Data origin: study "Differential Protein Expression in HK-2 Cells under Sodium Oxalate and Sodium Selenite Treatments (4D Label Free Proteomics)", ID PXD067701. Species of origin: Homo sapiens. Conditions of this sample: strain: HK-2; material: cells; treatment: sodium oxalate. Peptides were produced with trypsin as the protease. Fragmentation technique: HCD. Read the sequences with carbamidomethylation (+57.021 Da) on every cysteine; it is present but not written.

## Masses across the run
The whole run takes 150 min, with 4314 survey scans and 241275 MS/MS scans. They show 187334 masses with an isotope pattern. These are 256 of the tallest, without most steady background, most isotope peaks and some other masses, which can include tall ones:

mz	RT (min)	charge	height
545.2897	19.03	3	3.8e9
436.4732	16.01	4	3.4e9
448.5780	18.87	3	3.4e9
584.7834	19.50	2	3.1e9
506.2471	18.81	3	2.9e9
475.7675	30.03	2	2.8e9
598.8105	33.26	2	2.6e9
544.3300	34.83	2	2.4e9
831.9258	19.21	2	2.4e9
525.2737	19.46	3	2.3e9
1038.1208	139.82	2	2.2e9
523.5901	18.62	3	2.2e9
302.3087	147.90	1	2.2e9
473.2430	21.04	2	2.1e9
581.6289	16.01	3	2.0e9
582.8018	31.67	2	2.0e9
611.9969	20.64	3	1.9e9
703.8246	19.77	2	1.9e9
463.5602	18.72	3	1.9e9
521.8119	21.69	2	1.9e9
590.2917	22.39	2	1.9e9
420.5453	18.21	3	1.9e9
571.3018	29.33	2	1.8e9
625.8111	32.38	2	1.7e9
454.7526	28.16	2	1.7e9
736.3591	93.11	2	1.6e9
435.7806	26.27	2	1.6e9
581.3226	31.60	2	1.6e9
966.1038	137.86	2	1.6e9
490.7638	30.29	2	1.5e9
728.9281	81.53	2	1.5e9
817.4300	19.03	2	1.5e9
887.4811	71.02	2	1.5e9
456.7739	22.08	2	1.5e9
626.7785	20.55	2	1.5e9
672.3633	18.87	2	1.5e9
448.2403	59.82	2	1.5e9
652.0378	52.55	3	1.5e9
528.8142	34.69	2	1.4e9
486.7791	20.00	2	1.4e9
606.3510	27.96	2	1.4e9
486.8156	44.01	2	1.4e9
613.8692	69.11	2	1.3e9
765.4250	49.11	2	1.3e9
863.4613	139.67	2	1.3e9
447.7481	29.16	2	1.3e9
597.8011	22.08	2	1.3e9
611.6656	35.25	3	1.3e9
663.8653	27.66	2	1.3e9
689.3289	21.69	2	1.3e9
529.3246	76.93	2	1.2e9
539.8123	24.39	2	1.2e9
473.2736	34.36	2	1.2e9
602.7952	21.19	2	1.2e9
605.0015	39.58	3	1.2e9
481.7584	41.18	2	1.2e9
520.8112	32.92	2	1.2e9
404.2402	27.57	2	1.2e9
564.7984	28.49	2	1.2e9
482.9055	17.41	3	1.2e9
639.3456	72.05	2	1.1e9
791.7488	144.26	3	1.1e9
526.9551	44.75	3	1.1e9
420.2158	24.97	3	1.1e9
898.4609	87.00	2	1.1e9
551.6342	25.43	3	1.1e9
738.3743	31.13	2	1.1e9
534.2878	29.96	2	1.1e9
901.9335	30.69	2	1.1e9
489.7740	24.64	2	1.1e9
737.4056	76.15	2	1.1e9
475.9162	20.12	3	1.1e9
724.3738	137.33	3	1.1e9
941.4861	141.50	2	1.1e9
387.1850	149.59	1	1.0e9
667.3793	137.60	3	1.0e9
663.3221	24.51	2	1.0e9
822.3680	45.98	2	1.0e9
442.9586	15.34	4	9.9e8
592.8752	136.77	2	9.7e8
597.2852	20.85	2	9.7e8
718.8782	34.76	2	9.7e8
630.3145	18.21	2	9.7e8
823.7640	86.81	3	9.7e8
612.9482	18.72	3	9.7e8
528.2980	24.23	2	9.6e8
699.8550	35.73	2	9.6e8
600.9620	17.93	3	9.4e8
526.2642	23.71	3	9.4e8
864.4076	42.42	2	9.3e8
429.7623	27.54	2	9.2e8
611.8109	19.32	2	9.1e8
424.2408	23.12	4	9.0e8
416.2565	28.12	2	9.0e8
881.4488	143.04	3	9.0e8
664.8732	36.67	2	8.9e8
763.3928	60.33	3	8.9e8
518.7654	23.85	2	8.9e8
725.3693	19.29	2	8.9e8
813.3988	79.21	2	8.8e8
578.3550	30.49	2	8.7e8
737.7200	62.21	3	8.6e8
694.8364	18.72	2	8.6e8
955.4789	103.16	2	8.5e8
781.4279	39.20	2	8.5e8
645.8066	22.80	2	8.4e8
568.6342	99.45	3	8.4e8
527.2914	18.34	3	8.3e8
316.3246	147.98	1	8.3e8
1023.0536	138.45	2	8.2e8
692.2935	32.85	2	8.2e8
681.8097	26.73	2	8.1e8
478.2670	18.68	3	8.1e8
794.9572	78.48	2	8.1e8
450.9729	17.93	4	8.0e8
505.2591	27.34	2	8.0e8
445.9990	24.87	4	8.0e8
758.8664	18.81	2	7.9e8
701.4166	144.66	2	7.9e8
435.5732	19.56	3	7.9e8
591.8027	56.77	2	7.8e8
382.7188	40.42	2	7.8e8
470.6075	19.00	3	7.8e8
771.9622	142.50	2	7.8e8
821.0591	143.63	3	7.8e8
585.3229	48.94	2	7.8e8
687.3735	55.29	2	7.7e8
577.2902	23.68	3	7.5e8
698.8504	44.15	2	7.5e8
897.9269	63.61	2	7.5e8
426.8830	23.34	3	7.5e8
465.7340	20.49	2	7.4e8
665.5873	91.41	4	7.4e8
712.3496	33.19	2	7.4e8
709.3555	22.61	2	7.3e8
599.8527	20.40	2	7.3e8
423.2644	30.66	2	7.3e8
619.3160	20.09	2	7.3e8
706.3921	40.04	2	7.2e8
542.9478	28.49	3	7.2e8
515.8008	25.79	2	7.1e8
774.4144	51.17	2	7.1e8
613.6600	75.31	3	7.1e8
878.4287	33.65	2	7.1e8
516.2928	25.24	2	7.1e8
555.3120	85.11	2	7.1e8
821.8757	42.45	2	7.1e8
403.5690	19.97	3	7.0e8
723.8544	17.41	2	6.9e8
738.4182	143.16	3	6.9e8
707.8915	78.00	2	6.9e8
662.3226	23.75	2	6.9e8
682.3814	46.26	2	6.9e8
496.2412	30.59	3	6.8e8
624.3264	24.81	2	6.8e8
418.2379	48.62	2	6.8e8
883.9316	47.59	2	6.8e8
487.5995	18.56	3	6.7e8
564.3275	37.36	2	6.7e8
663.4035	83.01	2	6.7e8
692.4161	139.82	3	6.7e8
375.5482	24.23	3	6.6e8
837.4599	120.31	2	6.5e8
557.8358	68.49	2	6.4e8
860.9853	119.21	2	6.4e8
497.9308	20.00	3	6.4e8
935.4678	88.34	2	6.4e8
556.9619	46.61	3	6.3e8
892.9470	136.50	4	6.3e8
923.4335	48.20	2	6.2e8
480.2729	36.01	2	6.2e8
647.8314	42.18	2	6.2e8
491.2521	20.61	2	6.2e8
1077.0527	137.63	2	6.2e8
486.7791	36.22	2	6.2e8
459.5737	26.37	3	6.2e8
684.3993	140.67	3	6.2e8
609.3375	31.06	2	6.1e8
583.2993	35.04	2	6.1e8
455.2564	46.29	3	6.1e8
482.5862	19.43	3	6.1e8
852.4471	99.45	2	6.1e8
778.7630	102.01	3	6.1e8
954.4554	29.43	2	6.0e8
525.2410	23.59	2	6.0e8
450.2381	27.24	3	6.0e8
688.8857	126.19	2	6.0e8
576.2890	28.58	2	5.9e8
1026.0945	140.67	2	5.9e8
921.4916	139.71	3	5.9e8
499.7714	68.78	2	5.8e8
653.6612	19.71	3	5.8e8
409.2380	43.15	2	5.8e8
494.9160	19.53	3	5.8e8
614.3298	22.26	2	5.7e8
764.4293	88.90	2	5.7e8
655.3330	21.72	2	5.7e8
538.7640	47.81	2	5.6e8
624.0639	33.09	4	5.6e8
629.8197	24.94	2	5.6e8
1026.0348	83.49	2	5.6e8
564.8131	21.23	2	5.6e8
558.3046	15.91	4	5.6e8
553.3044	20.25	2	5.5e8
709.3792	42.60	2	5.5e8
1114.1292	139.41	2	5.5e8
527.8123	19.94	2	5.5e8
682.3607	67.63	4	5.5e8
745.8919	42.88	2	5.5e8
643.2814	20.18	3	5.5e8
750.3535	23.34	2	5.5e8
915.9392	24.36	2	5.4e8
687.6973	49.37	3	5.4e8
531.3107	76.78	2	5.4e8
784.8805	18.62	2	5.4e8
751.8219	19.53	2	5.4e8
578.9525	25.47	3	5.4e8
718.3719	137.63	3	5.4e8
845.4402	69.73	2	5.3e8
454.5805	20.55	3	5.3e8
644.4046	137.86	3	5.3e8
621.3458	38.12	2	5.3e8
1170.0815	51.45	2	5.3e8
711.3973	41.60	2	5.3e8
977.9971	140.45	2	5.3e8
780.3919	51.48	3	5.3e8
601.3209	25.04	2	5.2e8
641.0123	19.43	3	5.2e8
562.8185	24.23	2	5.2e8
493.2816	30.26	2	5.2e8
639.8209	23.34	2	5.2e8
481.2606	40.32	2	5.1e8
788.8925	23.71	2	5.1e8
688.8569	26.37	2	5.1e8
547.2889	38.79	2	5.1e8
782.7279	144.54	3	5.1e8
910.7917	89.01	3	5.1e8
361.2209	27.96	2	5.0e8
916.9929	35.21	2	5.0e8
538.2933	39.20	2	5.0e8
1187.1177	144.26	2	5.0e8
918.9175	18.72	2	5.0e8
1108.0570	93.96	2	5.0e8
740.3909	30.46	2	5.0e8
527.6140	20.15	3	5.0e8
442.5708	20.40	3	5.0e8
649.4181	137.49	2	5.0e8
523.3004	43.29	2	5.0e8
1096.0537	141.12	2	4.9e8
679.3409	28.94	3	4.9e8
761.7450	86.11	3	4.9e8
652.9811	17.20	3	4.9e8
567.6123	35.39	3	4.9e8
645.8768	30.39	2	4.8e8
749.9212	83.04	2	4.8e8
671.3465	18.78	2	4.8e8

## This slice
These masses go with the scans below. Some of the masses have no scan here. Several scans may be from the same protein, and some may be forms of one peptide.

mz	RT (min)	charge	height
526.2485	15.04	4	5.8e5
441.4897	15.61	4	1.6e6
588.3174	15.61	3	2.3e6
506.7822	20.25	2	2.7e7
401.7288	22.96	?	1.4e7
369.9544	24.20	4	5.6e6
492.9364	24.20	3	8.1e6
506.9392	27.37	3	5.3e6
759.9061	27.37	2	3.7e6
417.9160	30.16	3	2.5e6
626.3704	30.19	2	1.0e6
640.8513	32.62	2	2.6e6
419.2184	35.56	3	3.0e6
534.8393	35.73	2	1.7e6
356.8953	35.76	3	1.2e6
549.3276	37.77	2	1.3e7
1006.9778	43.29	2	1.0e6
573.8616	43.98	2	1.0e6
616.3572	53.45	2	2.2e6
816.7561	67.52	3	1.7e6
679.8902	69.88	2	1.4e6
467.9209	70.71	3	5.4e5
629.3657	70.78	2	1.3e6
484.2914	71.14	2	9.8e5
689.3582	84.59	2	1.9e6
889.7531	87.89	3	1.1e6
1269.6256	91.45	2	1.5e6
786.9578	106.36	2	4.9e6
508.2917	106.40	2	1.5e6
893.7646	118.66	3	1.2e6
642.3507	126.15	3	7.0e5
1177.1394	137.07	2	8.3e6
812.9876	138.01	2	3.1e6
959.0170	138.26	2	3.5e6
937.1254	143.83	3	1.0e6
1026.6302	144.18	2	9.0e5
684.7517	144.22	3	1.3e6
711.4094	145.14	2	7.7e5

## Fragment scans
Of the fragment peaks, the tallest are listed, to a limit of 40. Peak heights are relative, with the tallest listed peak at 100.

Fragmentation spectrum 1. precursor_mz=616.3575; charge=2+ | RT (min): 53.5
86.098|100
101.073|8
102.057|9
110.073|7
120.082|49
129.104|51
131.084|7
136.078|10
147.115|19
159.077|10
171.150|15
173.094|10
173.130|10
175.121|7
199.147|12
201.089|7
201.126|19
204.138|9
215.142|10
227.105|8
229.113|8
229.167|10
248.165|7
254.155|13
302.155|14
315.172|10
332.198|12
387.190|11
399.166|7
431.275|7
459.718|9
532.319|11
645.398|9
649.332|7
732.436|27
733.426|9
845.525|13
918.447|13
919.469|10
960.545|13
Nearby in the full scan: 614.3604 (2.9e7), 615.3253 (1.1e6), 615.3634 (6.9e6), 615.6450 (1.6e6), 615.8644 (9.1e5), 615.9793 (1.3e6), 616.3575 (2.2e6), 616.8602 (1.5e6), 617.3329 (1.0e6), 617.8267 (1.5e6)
Peak annotations: y1 +K 147.115; y2 +G 204.138; y3 +Q 332.198; y4 +V 431.275; y5 +T 532.319; y6 +L 645.398; y7 +S 732.436; y8 +L 845.525; y9 +D 960.545; b2 +GT 159.077; b4 +LD 387.190; y1-H2O 129.104; y3-NH3 315.172; b3-H2O 254.155; a2 131.084; int LS-CO 173.130; int LS 201.126; int TL 215.142; imm L/I 86.098; imm Q 101.073
Likeliest peptide: GTLDLSLTVQGK, probability 99%

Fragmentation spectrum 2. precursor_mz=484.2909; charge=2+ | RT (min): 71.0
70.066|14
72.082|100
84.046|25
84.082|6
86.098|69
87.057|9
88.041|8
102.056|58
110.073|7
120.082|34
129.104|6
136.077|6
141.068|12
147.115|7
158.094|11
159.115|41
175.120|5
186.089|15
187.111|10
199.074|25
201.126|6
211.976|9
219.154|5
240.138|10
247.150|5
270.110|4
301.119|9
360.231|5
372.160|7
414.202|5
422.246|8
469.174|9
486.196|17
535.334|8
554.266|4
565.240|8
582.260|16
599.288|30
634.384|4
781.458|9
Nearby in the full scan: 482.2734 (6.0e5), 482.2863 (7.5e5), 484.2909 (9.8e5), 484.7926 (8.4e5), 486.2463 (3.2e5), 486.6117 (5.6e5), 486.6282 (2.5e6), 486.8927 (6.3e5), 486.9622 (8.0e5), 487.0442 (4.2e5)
Peak annotations: y1 +K 147.115; y3 +FQ 422.246; y4 +I 535.334; y5 +V 634.384; y6 +F 781.458; b2 +SV 187.111; y1-H2O 129.104; a2 159.115; int VF-CO 219.154; int VF 247.150; int FVI 360.231; imm V 72.082; imm Q-NH3 84.046; imm K-NH3 84.082; imm L/I 86.098; imm F 120.082
Likeliest peptide: SVFVIFQK, probability 65%

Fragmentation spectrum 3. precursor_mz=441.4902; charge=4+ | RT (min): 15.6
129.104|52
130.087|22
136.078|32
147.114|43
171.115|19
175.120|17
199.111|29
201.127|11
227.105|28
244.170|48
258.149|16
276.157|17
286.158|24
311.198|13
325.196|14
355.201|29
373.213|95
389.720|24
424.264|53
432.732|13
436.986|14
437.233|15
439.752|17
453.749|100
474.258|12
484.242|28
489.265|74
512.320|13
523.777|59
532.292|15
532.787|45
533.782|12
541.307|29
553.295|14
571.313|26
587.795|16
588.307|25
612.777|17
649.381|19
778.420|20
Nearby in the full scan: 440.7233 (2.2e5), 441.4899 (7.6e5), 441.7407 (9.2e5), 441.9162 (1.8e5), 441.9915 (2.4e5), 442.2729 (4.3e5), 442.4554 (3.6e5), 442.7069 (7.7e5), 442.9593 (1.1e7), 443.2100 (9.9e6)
Peak annotations: y1 +K 147.114; y2 +E 276.157; y3 +P 373.213; y4 +T 474.258; y5 +P 571.313; y5^2+ 286.158; b4 512.320; b5 +H 649.381; b5^2+ 325.196; b6 +E 778.420; b6^2+ 389.720; b7^2+ +Q 453.749; b8^2+ +A 489.265; b9^2+ +S 532.787; y1-H2O 129.104; y1-NH3 130.087; y2-H2O 258.149; y3-H2O 355.201; y5-H2O 553.295; y9-H2O^2+ 484.242; b9-H2O^2+ 523.777; b10-H2O^2+ 587.795; b10-NH3^2+ 588.307; precursor-H2O^4+ 436.986; precursor-NH3^4+ 437.233; int PT-CO 171.115; int PT 199.111; int PE 227.105
Likeliest peptide: LRLEHEQASQPTPEK, probability 99%

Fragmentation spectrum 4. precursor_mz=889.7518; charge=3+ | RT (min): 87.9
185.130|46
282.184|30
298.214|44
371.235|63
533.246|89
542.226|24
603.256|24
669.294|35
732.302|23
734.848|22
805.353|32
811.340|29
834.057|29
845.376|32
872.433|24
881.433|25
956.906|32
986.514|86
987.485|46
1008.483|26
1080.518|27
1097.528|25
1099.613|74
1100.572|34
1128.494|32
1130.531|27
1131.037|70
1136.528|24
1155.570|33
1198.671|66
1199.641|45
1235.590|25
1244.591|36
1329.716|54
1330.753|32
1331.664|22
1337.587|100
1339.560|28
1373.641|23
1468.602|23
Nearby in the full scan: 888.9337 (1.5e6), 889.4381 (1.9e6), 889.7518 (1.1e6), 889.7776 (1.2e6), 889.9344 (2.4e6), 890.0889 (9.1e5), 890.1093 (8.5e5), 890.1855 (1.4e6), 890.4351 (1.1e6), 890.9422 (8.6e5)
Peak annotations: y11 1235.590; y16^2+ 956.906; b2 +AL 185.130; b3 +L 298.214
Likeliest peptide: ALLIDEVCCQNDGPHSALYTMMK picked at isotope +1, probability 25%

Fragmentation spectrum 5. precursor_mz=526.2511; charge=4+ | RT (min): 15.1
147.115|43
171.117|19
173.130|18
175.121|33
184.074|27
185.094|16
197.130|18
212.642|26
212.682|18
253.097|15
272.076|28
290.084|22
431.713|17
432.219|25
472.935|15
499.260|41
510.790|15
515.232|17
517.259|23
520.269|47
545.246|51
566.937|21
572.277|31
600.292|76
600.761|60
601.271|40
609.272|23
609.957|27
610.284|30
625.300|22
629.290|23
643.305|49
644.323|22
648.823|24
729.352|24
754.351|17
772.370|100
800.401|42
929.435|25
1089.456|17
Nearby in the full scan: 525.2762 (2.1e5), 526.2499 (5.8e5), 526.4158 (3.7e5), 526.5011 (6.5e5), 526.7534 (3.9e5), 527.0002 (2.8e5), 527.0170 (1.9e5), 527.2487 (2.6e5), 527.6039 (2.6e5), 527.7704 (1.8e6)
Peak annotations: y1 +K 147.115; y5 499.260; y7 +ET 729.352; y8 +A 800.401; y9 +E 929.435; y10 +C 1089.456; y10^2+ 545.246; y11^2+ +Q 609.272; b5 572.277; b6 +A 643.305; y11-NH3^2+ 600.761; b3-NH3^2+ 185.094; b6-H2O 625.300; b7-H2O 754.351
Likeliest peptide: KQEEGAEIQCEAETGGTHK, probability 99%

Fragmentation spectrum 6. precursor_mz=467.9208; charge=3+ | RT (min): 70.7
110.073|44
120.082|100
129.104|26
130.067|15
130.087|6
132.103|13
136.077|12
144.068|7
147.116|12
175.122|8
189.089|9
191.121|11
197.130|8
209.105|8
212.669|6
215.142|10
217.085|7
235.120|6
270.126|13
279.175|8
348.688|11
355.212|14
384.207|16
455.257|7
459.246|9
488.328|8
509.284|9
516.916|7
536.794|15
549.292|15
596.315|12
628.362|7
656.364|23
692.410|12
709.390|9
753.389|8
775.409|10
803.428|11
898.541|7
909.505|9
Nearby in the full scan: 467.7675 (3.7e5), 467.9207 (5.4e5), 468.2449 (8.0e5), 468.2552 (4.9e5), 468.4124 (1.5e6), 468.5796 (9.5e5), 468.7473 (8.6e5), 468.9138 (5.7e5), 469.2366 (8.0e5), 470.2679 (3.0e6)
Peak annotations: y1 +R 175.122; y3 +HF 459.246; y4 +H 596.315; y5 +L 709.390; y7 +SI 909.505; y7^2+ 455.257; y8^2+ +Y 536.794; b2 +DT 217.085; a2 189.089; int TI-H2O 197.130; int TI 215.142; imm H 110.073; imm F 120.082; imm Y 136.077
Likeliest peptide: DTIYSILHHFR, probability 99%

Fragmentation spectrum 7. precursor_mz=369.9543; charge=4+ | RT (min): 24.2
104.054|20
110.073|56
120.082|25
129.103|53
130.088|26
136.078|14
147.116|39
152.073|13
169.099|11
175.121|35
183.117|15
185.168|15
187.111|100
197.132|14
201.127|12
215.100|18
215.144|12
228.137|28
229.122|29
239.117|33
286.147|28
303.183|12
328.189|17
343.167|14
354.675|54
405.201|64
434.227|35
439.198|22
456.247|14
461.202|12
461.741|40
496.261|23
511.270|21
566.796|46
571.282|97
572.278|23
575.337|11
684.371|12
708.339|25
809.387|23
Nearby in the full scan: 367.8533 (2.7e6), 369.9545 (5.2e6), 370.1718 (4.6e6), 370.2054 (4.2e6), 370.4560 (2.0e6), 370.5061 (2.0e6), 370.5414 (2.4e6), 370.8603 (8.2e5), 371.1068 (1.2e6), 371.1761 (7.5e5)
Peak annotations: y1 +R 175.121; y2 +Q 303.183; y3 +M 434.227; y4 +H 571.282; y4^2+ 286.147; y5 +H 708.339; y5^2+ 354.675; y6 +T 809.387; y6^2+ 405.201; y7^2+ +I 461.741; y8^2+ +V 511.270; b2 +ID 229.122; b3 +V 328.189; b4 +Q 456.247; y9-NH3^2+ 566.796; a2 201.127; int VQ 228.137; int TH 239.117; int DVQ 343.167; imm M 104.054; imm H 110.073
Likeliest peptide: IDVQVITHHMQR, probability 99%

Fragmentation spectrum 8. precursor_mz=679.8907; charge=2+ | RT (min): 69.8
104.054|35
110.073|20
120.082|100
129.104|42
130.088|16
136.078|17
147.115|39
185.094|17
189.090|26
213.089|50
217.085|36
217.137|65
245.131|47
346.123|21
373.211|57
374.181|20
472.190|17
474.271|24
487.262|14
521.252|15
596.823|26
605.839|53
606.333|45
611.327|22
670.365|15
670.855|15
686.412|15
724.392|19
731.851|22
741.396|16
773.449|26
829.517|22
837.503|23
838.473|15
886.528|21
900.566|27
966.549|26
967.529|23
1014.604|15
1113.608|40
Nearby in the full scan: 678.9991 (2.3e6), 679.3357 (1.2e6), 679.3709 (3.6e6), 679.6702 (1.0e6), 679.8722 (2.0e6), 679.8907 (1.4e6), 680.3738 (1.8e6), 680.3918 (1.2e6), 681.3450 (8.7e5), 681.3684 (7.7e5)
Peak annotations: y1 +K 147.115; y9 900.566; b2 +TD 217.085; y1-H2O 129.104; y1-NH3 130.088; a2 189.090
Likeliest peptide: TDELAALQITGVK, probability 90%

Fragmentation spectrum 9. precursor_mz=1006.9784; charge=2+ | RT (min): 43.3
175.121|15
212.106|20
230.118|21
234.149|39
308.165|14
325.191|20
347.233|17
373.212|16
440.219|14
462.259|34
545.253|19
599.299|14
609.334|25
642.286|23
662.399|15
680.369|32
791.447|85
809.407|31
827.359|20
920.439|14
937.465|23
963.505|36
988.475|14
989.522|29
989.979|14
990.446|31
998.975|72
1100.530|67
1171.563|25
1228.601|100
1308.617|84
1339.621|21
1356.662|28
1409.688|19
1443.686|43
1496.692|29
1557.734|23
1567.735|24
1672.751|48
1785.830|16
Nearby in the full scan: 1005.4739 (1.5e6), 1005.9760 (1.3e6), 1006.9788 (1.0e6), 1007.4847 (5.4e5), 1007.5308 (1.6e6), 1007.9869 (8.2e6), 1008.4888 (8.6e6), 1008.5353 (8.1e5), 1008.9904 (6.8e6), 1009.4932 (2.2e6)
Peak annotations: y4 545.253; y10 1308.617; y12 +ST 1496.692; y13 +A 1567.735
Likeliest peptide: GGSMLASTPEFYQVCHTK, probability 60%

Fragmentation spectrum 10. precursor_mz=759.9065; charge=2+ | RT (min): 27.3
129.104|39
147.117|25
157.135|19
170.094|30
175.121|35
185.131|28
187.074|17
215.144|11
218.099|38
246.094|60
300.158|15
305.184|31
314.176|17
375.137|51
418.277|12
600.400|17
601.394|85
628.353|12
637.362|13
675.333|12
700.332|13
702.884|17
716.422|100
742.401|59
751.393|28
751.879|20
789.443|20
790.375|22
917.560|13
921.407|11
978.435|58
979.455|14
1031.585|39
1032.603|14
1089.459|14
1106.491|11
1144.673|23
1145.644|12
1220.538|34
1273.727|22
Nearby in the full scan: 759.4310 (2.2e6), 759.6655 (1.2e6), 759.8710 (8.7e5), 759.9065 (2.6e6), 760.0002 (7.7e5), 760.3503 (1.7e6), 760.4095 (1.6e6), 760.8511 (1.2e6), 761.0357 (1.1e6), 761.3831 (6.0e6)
Peak annotations: y1 +K 147.117; y3 +GT 305.184; y7 789.443; y9 +NK 1031.585; y10 +I 1144.673; y11 +E 1273.727; y11^2+ 637.362; y12^2+ +M 702.884; b2 +NM 246.094; b3 +E 375.137; y1-H2O 129.104; y11-H2O^2+ 628.353; a2 218.099; precursor-NH3^2+ 751.393
Likeliest peptide: NMEINKEELLGTK, probability 99%
Probable co-eluting peptide: DAINQGMDEELER (2+, m/z 760.35): y1 175.121; b2 187.074; b3 300.158; y7 921.407; y8 978.435; y9 1106.491; y10 1220.538

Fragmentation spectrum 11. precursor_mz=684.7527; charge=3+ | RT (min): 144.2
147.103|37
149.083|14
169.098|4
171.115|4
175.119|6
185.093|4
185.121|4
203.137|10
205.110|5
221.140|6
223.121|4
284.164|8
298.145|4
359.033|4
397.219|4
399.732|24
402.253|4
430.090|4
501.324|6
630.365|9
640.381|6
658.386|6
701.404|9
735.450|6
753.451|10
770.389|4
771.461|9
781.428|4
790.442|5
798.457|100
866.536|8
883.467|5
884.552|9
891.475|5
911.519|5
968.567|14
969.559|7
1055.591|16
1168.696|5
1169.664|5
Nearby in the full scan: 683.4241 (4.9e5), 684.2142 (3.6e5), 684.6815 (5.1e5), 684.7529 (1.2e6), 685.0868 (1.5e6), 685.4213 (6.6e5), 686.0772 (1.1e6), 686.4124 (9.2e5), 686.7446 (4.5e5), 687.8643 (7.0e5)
Peak annotations: y1 +R 175.119; y3 +IN 402.253; y4 +V 501.324; y5 +E 630.365; y6 +A 701.404; y7 +P 798.457; y7^2+ 399.732; y8 +I 911.519; y9 +G 968.567; y10 +S 1055.591; y11 +L 1168.696; b7 658.386; b8 +L 771.461; b9 +L 884.552; y7-NH3 781.428; b2-H2O 185.093; b3-H2O 284.164; b7-H2O 640.381; b8-H2O 753.451; b9-H2O 866.536; int PA 169.098; int GI 171.115; int PAE 298.145
Likeliest peptide: TTVLTAALLLSGIPAEVINR, probability 99%

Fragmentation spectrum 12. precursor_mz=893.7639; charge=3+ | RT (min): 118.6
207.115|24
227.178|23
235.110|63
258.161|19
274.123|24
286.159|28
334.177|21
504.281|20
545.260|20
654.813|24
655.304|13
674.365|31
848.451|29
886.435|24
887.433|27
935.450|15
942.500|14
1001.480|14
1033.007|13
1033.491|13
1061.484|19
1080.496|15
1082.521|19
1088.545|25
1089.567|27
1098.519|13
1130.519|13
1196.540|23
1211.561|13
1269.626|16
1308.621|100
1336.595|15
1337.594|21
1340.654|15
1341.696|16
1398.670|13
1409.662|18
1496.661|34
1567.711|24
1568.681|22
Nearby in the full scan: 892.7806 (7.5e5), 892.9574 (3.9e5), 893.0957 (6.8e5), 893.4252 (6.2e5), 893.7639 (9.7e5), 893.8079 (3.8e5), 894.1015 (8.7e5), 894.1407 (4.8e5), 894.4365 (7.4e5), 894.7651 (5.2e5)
Peak annotations: y4 545.260; y7 +YQV 935.450; y8 +F 1082.521; y9 +E 1211.561; y10 +P 1308.621; y10^2+ 654.813; y11 +T 1409.662; y13 +AS 1567.711; y19^2+ 1080.496; b2 +YA 235.110; b3 +V 334.177; a2 207.115; int VW-CO 258.161; int VW 286.159
Likeliest peptide: YAVWFGGSMLASTPEFYQVCHTK, probability 99%

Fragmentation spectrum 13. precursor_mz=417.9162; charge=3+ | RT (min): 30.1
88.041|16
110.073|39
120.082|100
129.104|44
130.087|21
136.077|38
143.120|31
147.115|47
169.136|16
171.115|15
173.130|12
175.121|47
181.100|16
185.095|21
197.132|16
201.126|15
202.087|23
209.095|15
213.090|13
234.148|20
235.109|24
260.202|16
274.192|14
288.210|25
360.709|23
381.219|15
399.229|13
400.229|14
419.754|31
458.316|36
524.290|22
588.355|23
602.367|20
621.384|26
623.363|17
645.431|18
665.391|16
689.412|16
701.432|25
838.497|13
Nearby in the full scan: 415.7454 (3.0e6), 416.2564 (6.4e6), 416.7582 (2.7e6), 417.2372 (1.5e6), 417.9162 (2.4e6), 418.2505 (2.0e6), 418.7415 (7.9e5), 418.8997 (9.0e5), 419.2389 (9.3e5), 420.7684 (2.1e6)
Peak annotations: y1 +K 147.115; y6 701.432; y7 +H 838.497; y7^2+ 419.754; b2 +SI 201.126; y1-H2O 129.104; y1-NH3 130.087; a2 173.130; int GDLL 399.229; imm D 88.041; imm H 110.073
Likeliest peptide: SINVHGDLLRK, probability 90%

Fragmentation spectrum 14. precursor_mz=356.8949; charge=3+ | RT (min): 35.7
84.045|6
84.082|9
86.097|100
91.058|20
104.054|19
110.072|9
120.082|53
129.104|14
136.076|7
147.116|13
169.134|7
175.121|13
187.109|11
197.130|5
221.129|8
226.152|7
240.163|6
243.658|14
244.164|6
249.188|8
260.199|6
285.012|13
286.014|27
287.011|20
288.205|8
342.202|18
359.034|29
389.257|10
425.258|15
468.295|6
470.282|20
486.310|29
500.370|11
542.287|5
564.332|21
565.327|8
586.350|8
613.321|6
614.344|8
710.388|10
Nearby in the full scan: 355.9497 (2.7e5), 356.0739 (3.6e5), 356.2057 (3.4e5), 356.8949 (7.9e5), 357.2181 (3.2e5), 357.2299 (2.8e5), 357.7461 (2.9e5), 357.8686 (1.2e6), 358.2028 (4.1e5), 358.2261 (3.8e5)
Peak annotations: y1 +R 175.121; y2 +I 288.205; y3 +T 389.257; y4 +P 486.310; y4^2+ 243.658; b4 470.282; y4-H2O 468.295; imm K-NH3 84.082; imm L/I 86.097; imm F 120.082
Likeliest peptide: KPPFIPTIR, probability 99%

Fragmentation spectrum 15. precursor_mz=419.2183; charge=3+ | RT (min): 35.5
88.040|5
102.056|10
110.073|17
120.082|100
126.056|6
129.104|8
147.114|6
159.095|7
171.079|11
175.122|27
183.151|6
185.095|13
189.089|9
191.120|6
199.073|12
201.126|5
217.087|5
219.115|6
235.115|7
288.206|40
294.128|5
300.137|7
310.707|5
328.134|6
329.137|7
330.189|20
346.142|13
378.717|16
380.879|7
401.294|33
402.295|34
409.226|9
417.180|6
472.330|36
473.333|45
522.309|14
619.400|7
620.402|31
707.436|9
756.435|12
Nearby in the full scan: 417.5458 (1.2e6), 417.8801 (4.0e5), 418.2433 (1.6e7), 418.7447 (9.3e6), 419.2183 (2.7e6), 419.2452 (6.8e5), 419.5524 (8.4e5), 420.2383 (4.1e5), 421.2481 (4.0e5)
Peak annotations: y1 +R 175.122; y3 +YA 409.226; y4 +L 522.309; y5^2+ +H 330.189; y6 +P 756.435; y6^2+ 378.717; a1 88.040; a2 185.095; imm H 110.073; imm W 159.095
Likeliest peptide: DPWTPHLYAR, probability 99%

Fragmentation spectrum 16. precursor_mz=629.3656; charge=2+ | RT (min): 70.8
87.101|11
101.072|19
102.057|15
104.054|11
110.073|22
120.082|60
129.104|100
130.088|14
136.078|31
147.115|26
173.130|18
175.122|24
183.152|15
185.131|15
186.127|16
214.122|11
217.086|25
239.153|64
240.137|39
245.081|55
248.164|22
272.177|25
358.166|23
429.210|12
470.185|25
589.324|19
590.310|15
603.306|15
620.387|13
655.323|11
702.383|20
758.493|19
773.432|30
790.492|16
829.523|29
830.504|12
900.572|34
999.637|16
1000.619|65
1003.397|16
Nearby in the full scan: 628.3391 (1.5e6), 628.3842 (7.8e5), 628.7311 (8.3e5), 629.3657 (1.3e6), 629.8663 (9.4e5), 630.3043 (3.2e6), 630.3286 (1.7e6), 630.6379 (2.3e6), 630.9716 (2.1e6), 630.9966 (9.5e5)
Peak annotations: y1 +K 147.115; y8 829.523; b2 +DE 245.081; b3 +L 358.166; y1-H2O 129.104; y1-NH3 130.088; a2 217.086; imm Q 101.072
Likeliest peptide: DELAALQITGVK, probability 40%

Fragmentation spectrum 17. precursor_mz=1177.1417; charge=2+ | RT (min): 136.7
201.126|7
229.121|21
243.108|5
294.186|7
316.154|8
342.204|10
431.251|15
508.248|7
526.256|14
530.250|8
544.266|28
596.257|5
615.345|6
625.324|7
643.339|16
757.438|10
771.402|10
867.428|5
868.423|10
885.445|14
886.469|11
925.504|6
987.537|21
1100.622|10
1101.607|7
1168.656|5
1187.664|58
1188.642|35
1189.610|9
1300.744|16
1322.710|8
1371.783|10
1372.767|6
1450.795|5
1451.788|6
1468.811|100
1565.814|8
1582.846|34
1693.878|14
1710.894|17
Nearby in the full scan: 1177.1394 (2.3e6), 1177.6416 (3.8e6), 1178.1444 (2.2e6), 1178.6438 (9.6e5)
Peak annotations: y2 +FK 294.186; y3 +H 431.251; y6 +NVL 757.438; y7 +E 886.469; y8 +T 987.537; y9 +I 1100.622; y10 +S 1187.664; y11 +I 1300.744; y12 +A 1371.783; y13 +P 1468.811; y14 +N 1582.846; y15 +Q 1710.894; b2 +VE 229.121; b3 +L 342.204; b5 +SD 544.266; b6 +V 643.339; b7 +Q 771.402; b8 +N 885.445; y13-H2O 1450.795; y13-NH3 1451.788; y14-NH3 1565.814; y15-NH3 1693.878; b5-H2O 526.256; b6-H2O 625.324; b8-H2O 867.428; b8-NH3 868.423; a2 201.126; a6 615.345; int LSD 316.154
Likeliest peptide: VELSDVQNPAISITENVLHFK, probability 99%

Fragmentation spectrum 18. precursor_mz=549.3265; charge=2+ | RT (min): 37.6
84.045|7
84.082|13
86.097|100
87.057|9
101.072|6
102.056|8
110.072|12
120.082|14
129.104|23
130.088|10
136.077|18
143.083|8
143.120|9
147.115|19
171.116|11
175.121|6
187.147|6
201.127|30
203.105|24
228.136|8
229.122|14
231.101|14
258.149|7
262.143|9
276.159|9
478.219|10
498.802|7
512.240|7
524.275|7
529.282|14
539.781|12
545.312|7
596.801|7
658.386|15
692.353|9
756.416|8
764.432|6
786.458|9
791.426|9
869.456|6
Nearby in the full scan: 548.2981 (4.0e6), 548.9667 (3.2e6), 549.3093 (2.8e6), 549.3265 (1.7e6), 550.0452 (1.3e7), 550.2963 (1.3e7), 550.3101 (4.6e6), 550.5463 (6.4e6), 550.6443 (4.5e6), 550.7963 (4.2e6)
Peak annotations: y1 +R 175.121; y4 +EIQ 545.312; y6 +QL 786.458; y8^2+ +PL 498.802; a2 171.116; imm E-H2O 84.045; imm L/I 86.097; imm Q 101.072; imm E 102.056
Likeliest peptide: TPLQLEIQR, probability 85%

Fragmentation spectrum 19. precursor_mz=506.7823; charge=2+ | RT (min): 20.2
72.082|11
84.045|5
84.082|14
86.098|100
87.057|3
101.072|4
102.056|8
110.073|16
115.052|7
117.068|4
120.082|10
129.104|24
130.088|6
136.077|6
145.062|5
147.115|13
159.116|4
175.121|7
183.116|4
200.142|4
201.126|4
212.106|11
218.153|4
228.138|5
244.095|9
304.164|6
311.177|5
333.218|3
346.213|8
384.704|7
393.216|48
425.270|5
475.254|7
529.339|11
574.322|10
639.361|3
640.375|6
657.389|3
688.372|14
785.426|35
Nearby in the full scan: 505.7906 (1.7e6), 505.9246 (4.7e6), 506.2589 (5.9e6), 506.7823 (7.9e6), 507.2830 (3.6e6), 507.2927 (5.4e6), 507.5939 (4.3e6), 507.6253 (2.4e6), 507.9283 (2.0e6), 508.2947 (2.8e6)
Peak annotations: y1 +K 147.115; y2 +A 218.153; y4 +GA 346.213; y5 +E 475.254; y6 +V 574.322; y7 +N 688.372; y8 +P 785.426; y8^2+ 393.216; b2 +GG 115.052; b3 +I 228.138; y1-H2O 129.104; y1-NH3 130.088; y2-NH3 201.126; y8-NH3^2+ 384.704; a2 87.057; a3 200.142; int PN 212.106; int PNV 311.177; imm V 72.082; imm E-H2O 84.045; imm K-NH3 84.082; imm L/I 86.098; imm E 102.056
Likeliest peptide: GGIPNVEGAAK, probability 99%

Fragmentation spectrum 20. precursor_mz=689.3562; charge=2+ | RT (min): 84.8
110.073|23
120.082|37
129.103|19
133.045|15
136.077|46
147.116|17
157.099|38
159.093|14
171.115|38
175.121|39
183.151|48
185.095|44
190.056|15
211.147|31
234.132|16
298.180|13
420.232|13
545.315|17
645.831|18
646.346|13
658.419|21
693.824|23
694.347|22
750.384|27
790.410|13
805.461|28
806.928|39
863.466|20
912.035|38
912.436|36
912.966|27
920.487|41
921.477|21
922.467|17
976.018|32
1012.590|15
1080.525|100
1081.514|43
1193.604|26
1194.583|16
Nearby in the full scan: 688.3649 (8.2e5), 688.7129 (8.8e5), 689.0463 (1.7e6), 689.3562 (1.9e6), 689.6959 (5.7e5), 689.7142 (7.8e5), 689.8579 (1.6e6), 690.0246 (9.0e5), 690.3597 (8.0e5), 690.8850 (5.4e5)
Peak annotations: y1 +R 175.121; y4 +ELQ 545.315; y6 +FL 805.461; y7 +D 920.487; y8 +C 1080.525; y9 +I 1193.604; y10^2+ +P 645.831; b2 +SP 185.095; b3 +I 298.180; a2 157.099; imm F 120.082; imm C(cam) 133.045
Likeliest peptide: SPICDFLELQR, probability 99%

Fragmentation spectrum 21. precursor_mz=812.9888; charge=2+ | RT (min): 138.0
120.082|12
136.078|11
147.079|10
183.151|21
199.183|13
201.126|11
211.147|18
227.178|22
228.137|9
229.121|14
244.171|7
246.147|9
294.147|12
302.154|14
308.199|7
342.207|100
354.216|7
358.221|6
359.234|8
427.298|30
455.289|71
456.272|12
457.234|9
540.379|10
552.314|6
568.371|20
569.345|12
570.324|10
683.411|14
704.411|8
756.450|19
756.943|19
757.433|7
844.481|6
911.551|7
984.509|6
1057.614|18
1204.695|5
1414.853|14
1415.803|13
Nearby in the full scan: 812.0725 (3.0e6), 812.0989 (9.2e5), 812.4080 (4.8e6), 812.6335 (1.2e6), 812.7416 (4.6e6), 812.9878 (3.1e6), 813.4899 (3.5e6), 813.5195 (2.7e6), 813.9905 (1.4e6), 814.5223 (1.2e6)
Peak annotations: y1 +Q 147.079; y2 +F 294.147; y6 704.411; y9 +PQK 1057.614; y10 +F 1204.695; y12 +PL 1414.853; y13^2+ +P 756.450; b2 +IP 211.147; b3 +P 308.199; a2 183.151; int PQK 354.216; int PLF 358.221; imm F 120.082
Likeliest peptide: IPPLFPQKPLSLFQ, probability 99%

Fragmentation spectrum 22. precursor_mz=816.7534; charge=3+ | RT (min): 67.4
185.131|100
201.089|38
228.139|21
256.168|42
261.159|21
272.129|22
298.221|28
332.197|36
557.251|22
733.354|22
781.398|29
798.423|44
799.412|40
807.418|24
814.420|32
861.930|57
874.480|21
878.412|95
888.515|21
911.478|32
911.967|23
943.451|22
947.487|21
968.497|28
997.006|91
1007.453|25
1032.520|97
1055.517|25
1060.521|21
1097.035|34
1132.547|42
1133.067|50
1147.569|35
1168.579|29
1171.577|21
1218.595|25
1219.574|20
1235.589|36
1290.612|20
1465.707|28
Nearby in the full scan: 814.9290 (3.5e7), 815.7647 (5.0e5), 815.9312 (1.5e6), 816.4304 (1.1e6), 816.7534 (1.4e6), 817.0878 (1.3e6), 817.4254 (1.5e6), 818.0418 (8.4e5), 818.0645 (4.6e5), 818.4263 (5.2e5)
Peak annotations: y2 +NK 261.159; y3 +A 332.197; y9 1055.517; y13 1465.707; y13^2+ 733.354; y15^2+ +TR 861.930; y16^2+ +V 911.478; y17^2+ +N 968.497; y18^2+ +G 997.006; y19^2+ +A 1032.520; y20^2+ +E 1097.035; y21^2+ +A 1132.547; b2 +LA 185.131; b3 +A 256.168; int AE 201.089
Likeliest peptide: LAAEAGNVTRPPTDLSFNFDANK, probability 90%

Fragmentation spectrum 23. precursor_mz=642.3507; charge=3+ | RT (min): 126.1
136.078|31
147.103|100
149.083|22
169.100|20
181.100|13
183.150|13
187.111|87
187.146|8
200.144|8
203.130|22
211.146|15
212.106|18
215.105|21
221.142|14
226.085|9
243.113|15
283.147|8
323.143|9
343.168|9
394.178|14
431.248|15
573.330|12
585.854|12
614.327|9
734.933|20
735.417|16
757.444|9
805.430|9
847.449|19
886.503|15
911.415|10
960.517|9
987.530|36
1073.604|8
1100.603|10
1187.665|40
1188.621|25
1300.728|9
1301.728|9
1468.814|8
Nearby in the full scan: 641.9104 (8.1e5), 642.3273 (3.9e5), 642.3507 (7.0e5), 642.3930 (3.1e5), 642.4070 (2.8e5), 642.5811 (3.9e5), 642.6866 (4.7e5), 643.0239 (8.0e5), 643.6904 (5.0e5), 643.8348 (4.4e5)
Compared with scan 17, this peptide measures about 428.24 Da lighter. The peaks in common include that scan's y3, y6, y8, y9, y10, y11 and y13. Moved by the same mass: scan 17's b6 to 215.105 (b2 here), b7 to 343.168 (b3 here).
Peak annotations: y3 +HFK 431.248; y6 +NVL 757.444; y7 +E 886.503; y8 +T 987.530; y9 +I 1100.603; y10 +S 1187.665; y11 +I 1300.728; y13 +PA 1468.814; y13^2+ 734.933; b2 +DV 215.105; b3 +Q 343.168; y15-NH3^2+ 847.449; a2 187.111; y11 M+1 1301.728
Likeliest peptide: DVQNPAISITENVLHFK, probability 99%

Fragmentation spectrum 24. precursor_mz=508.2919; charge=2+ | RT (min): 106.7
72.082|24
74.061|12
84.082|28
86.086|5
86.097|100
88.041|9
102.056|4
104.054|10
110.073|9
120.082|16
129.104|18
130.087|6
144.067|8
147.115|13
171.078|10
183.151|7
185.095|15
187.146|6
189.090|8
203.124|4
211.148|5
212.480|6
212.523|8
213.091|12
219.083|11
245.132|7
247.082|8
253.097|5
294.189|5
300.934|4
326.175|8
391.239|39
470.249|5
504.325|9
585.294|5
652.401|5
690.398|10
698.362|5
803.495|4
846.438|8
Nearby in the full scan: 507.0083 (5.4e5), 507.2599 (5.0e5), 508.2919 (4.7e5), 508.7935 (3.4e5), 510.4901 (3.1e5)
Peak annotations: y1 +K 147.115; y2 +F 294.189; y3 +P 391.239; y4 +I 504.325; y5 +W 690.398; y6 +L 803.495; b2 +DP 213.091; b3 +L 326.175; y1-H2O 129.104; y1-NH3 130.087; a1 88.041; a2 185.095; int PL-CO 183.151; int PL 211.148; int PF 245.132; imm K-NH3 84.082; imm L/I 86.097; imm F 120.082
Likeliest peptide: DPLWIPFK, probability 99%

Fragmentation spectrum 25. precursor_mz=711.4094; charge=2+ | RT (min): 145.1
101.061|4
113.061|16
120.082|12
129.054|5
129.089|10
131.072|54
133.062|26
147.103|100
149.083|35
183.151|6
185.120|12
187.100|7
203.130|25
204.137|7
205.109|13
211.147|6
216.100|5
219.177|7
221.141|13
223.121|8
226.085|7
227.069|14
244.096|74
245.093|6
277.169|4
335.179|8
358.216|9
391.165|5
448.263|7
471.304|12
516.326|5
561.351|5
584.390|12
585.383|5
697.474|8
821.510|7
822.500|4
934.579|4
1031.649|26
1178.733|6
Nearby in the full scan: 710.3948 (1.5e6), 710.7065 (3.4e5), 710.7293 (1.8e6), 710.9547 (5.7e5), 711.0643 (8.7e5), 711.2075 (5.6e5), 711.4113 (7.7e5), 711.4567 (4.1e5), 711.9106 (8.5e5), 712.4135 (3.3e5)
Peak annotations: y2 +GK 204.137; y3 +M 335.179; y4 +I 448.263; y5 +I 561.351; y7 +FL 821.510; y8 +L 934.579; y9 +P 1031.649; y9^2+ 516.326; b2 +DQ 244.096; b3 +F 391.165; b2-H2O 226.085; b2-NH3 227.069; a2 216.100; int FPL 358.216; int PLFL 471.304; int PLFLI 584.390; int PLFLII 697.474; imm F 120.082
Likeliest peptide: DQFPLFLIIMGK, probability 99%

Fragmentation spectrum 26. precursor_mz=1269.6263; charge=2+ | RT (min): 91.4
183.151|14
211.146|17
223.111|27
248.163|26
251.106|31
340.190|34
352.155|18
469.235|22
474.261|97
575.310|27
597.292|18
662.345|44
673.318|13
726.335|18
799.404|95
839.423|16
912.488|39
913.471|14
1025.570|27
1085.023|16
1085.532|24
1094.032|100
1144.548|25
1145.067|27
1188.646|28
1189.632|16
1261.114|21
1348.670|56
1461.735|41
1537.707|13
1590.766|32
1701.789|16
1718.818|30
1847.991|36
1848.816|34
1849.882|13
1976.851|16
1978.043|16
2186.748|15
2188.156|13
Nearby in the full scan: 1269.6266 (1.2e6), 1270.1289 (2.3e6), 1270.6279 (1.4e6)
Peak annotations: no assignments
Likeliest peptide: no peptide assigned

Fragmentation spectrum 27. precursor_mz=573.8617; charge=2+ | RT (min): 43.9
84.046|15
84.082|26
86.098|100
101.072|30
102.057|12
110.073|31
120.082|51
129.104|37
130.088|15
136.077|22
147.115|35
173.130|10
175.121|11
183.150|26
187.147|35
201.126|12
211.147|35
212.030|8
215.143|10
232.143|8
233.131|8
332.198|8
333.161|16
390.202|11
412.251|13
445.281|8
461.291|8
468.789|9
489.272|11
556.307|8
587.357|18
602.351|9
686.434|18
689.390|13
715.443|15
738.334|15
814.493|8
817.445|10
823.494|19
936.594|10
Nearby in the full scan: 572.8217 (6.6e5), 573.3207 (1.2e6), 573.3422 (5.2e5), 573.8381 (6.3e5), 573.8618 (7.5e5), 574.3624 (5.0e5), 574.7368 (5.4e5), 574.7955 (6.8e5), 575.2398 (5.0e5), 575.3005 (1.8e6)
Peak annotations: y1 +K 147.115; y3 +GQ 332.198; y4 +L 445.281; y6 +AA 587.357; y7 +V 686.434; y8 +H 823.494; y8^2+ 412.251; y9^2+ +L 468.789; b2 +PL 211.147; b4 +LH 461.291; y1-H2O 129.104; y1-NH3 130.088; a2 183.150; imm Q-NH3 84.046; imm K-NH3 84.082; imm L/I 86.098; imm Q 101.072; imm H 110.073
Likeliest peptide: PLLHVAALGQK, probability 99%

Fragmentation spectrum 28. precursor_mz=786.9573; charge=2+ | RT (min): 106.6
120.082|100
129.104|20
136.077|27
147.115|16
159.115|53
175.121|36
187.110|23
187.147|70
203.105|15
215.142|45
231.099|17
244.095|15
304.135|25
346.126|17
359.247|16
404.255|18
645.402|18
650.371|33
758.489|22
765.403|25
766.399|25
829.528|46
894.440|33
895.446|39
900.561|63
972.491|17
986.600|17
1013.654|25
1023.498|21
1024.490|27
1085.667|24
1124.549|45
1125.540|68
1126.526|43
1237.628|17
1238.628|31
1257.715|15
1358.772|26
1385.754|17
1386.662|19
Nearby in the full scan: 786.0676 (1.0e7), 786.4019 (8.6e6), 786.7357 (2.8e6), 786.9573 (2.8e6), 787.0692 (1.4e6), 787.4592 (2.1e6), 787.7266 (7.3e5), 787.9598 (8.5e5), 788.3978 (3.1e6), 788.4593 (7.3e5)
Peak annotations: y1 +K 147.115; y4 +TGV 404.255; y6 +QI 645.402; y7 +L 758.489; y8 +A 829.528; y9 +A 900.561; y10 +L 1013.654; y12 +DE 1257.715; y13 +T 1358.772; b2 +TL 215.142; y1-H2O 129.104; a2 187.147; int TDE 346.126
Likeliest peptide: TLTDELAALQITGVK, probability 99%
Probable co-eluting peptide: SVNESLNNLFITEEDYQALR (3+, m/z 785.73): y1 175.121; b2 187.110; y3 359.247; y5 650.371; y6 765.403; y7 894.440; y10 1237.628

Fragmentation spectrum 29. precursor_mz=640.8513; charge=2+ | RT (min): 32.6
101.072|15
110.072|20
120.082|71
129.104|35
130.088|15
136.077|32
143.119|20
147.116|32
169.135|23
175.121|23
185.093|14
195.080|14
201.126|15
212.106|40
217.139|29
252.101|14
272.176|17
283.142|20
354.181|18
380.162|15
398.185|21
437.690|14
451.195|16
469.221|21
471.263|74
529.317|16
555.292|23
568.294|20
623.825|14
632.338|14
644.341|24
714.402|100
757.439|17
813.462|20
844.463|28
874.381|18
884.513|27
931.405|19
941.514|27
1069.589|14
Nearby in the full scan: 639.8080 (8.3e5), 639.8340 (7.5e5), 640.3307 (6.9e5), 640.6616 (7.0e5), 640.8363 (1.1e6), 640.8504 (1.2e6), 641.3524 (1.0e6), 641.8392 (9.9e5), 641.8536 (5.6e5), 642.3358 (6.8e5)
Peak annotations: y1 +K 147.116; y6 714.402; y7 +V 813.462; y8 +A 884.513; y10 +GQ 1069.589; b2 +NP 212.106; y1-H2O 129.104; y1-NH3 130.088; b2-NH3 195.080; b3-NH3 252.101; b4-NH3 380.162; b5-NH3 451.195; precursor-NH3^2+ 632.338; int PGQ 283.142; int PGQA 354.181; int PWN 398.185; int PWNAV 568.294; imm Q 101.072
Likeliest peptide: NPGQAVPWNAVK, probability 90%

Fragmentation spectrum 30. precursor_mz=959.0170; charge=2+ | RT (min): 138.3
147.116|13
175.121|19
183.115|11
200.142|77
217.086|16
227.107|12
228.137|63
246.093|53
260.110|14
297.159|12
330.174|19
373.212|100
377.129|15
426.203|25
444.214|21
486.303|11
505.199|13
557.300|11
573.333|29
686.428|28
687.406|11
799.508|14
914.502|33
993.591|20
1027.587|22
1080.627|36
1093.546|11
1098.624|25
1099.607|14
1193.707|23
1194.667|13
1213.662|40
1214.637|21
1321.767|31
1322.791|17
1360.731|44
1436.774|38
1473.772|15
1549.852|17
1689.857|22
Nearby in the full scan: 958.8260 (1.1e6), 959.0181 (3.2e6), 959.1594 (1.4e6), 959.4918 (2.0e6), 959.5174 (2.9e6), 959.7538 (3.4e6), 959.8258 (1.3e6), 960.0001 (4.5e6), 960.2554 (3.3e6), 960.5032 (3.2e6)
Peak annotations: y1 +R 175.121; y11 1360.731; b4 444.214; b5 +L 557.300; b4-H2O 426.203
Likeliest peptide: IQDSLDRLTREAACLR, probability 60%

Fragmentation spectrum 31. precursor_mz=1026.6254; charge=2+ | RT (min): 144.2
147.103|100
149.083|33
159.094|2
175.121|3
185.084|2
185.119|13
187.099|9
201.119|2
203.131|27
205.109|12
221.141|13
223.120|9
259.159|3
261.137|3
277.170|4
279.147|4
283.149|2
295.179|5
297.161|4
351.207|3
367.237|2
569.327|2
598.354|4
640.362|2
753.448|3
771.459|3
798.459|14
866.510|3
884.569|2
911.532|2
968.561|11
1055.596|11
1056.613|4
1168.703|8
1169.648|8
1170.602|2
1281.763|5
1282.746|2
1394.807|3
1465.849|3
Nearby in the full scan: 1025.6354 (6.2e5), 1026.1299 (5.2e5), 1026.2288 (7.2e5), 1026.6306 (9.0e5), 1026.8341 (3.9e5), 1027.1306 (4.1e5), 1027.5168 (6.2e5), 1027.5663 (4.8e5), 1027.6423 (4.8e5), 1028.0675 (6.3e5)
The same neutral mass as scan 11, in a different charge state and at about the same time. Shared peaks include scan 11's b8, b9, y1, y7, y8, y9 and y10.
Peak annotations: y1 +R 175.121; y7 798.459; y8 +I 911.532; y9 +G 968.561; y10 +S 1055.596; y12 +LL 1281.763; y14 +AL 1465.849; b8 771.459; b9 +L 884.569; b6-H2O 569.327; b7-H2O 640.362; b8-H2O 753.448
Likeliest peptide: TTVLTAALLLSGIPAEVINR, probability 90%

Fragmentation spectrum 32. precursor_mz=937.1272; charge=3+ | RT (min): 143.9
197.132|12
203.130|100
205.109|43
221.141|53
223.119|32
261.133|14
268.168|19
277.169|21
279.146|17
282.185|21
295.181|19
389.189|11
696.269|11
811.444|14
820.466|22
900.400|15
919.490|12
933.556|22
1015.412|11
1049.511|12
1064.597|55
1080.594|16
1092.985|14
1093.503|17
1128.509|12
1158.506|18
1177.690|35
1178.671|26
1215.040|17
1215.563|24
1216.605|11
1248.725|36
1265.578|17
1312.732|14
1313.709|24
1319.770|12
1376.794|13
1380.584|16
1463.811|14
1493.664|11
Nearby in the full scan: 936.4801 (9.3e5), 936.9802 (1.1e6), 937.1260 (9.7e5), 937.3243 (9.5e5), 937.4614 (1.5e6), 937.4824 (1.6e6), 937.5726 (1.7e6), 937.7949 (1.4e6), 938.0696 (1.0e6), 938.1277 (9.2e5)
Peak annotations: y8 1015.412; y9 +L 1128.509; y11 +DH 1380.584; y12 +L 1493.664; y18^2+ 1092.985; y19^2+ +M 1158.506; y20^2+ +L 1215.040; b2 +VP 197.132; b3 +A 268.168
Likeliest peptide: VPAILMSSMCILLDHLDGENYMMR, probability 90%

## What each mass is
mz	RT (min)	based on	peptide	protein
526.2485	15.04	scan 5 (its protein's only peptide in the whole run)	KQEEGAEIQCEAETGGTHK	TTF2 (rests on one peptide)
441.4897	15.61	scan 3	LRLEHEQASQPTPEK	DTNB (or a close relative)
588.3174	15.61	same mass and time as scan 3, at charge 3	LRLEHEQASQPTPEK	DTNB (or a close relative)
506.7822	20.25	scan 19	GGIPNVEGAAK	GNL3
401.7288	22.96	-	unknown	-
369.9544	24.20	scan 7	IDVQVITHHMQR	ACTR3
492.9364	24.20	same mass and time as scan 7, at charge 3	IDVQVITHHMQR	ACTR3
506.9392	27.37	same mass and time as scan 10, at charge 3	NMEINKEELLGTK	MRPS35
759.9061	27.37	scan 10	NMEINKEELLGTK	MRPS35
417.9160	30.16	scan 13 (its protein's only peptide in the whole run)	SINVHGDLLRK	EXPH5 (rests on one peptide)
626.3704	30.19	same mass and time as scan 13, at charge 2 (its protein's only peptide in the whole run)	SINVHGDLLRK	EXPH5 (rests on one peptide)
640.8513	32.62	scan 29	NPGQAVPWNAVK	CCAR2
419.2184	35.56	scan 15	DPWTPHLYAR	NCAPD2
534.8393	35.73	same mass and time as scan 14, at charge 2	KPPFIPTIR	PKN2
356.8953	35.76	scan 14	KPPFIPTIR	PKN2
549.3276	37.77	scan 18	TPLQLEIQR	CCAR2
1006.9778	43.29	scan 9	GGSMLASTPEFYQVCHTK (uncertain)	ACTR3, if the peptide is right
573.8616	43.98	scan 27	PLLHVAALGQK	CCAR2
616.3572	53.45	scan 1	GTLDLSLTVQGK	THBS1
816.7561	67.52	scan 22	LAAEAGNVTRPPTDLSFNFDANK	DTNB
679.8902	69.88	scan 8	TDELAALQITGVK	HSD17B11
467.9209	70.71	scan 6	DTIYSILHHFR	NCAPD2
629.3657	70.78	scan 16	DELAALQITGVK (only a guess)	HSD17B11, if the peptide is right
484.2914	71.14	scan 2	SVFVIFQK (uncertain)	ZC3HAV1, if the peptide is right
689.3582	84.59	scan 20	SPICDFLELQR	CCAR2
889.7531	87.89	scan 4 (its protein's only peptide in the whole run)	ALLIDEVCCQNDGPHSALYTMMK picked at isotope +1 (only a guess)	PUM2, if the peptide is right (rests on one peptide)
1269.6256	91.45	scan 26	unknown	-
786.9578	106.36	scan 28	TLTDELAALQITGVK	HSD17B11
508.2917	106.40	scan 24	DPLWIPFK	NCAPD2
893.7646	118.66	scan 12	YAVWFGGSMLASTPEFYQVCHTK	ACTR3
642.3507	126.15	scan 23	DVQNPAISITENVLHFK	HACD3
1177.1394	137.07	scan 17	VELSDVQNPAISITENVLHFK	HACD3
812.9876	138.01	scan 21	IPPLFPQKPLSLFQ	CCAR2
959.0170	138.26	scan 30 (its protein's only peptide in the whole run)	IQDSLDRLTREAACLR (uncertain)	CFAP210, if the peptide is right (rests on one peptide)
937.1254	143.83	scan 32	VPAILMSSMCILLDHLDGENYMMR	NCAPD2
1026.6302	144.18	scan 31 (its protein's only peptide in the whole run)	TTVLTAALLLSGIPAEVINR	CAMLG (rests on one peptide)
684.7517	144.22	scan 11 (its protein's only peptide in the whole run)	TTVLTAALLLSGIPAEVINR	CAMLG (rests on one peptide)
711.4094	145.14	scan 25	DQFPLFLIIMGK	FAF1

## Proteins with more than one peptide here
- Scans 3 and 22: 2 peptides of Dystrobrevin beta (DTNB, O60941). These scans cover residues 412-434 and 457-471 of its 627 residues. 1 of the peptides could also come from a close relative.
- Scans 6, 15, 24 and 32: 4 peptides of Condensin complex subunit 1 (NCAPD2, Q15021). These scans cover residues 61-71, 311-334, 861-868 and 1091-1100 of its 1401 residues.
- Scans 7 and 12: 2 peptides of Actin-related protein 3 (ACTR3, P61158). These scans cover residues 363-397 of its 418 residues. Scan 9 may belong here too.
- Scans 8 and 28: 2 peptides of Estradiol 17-beta-dehydrogenase 11 (HSD17B11, Q8NBQ5). These scans cover residues 198-212 of its 300 residues. Scan 16 may belong here too.
- Scans 17 and 23: 2 peptides of Very-long-chain (3R)-3-hydroxyacyl-CoA dehydratase 3 (HACD3, Q9P035). These scans cover residues 23-43 of its 362 residues.
- Scans 18, 20, 21, 27 and 29: 5 peptides of Cell cycle and apoptosis regulator protein 2 (CCAR2, Q8N163). These scans cover residues 101-112, 128-138, 155-168, 235-245 and 897-905 of its 923 residues.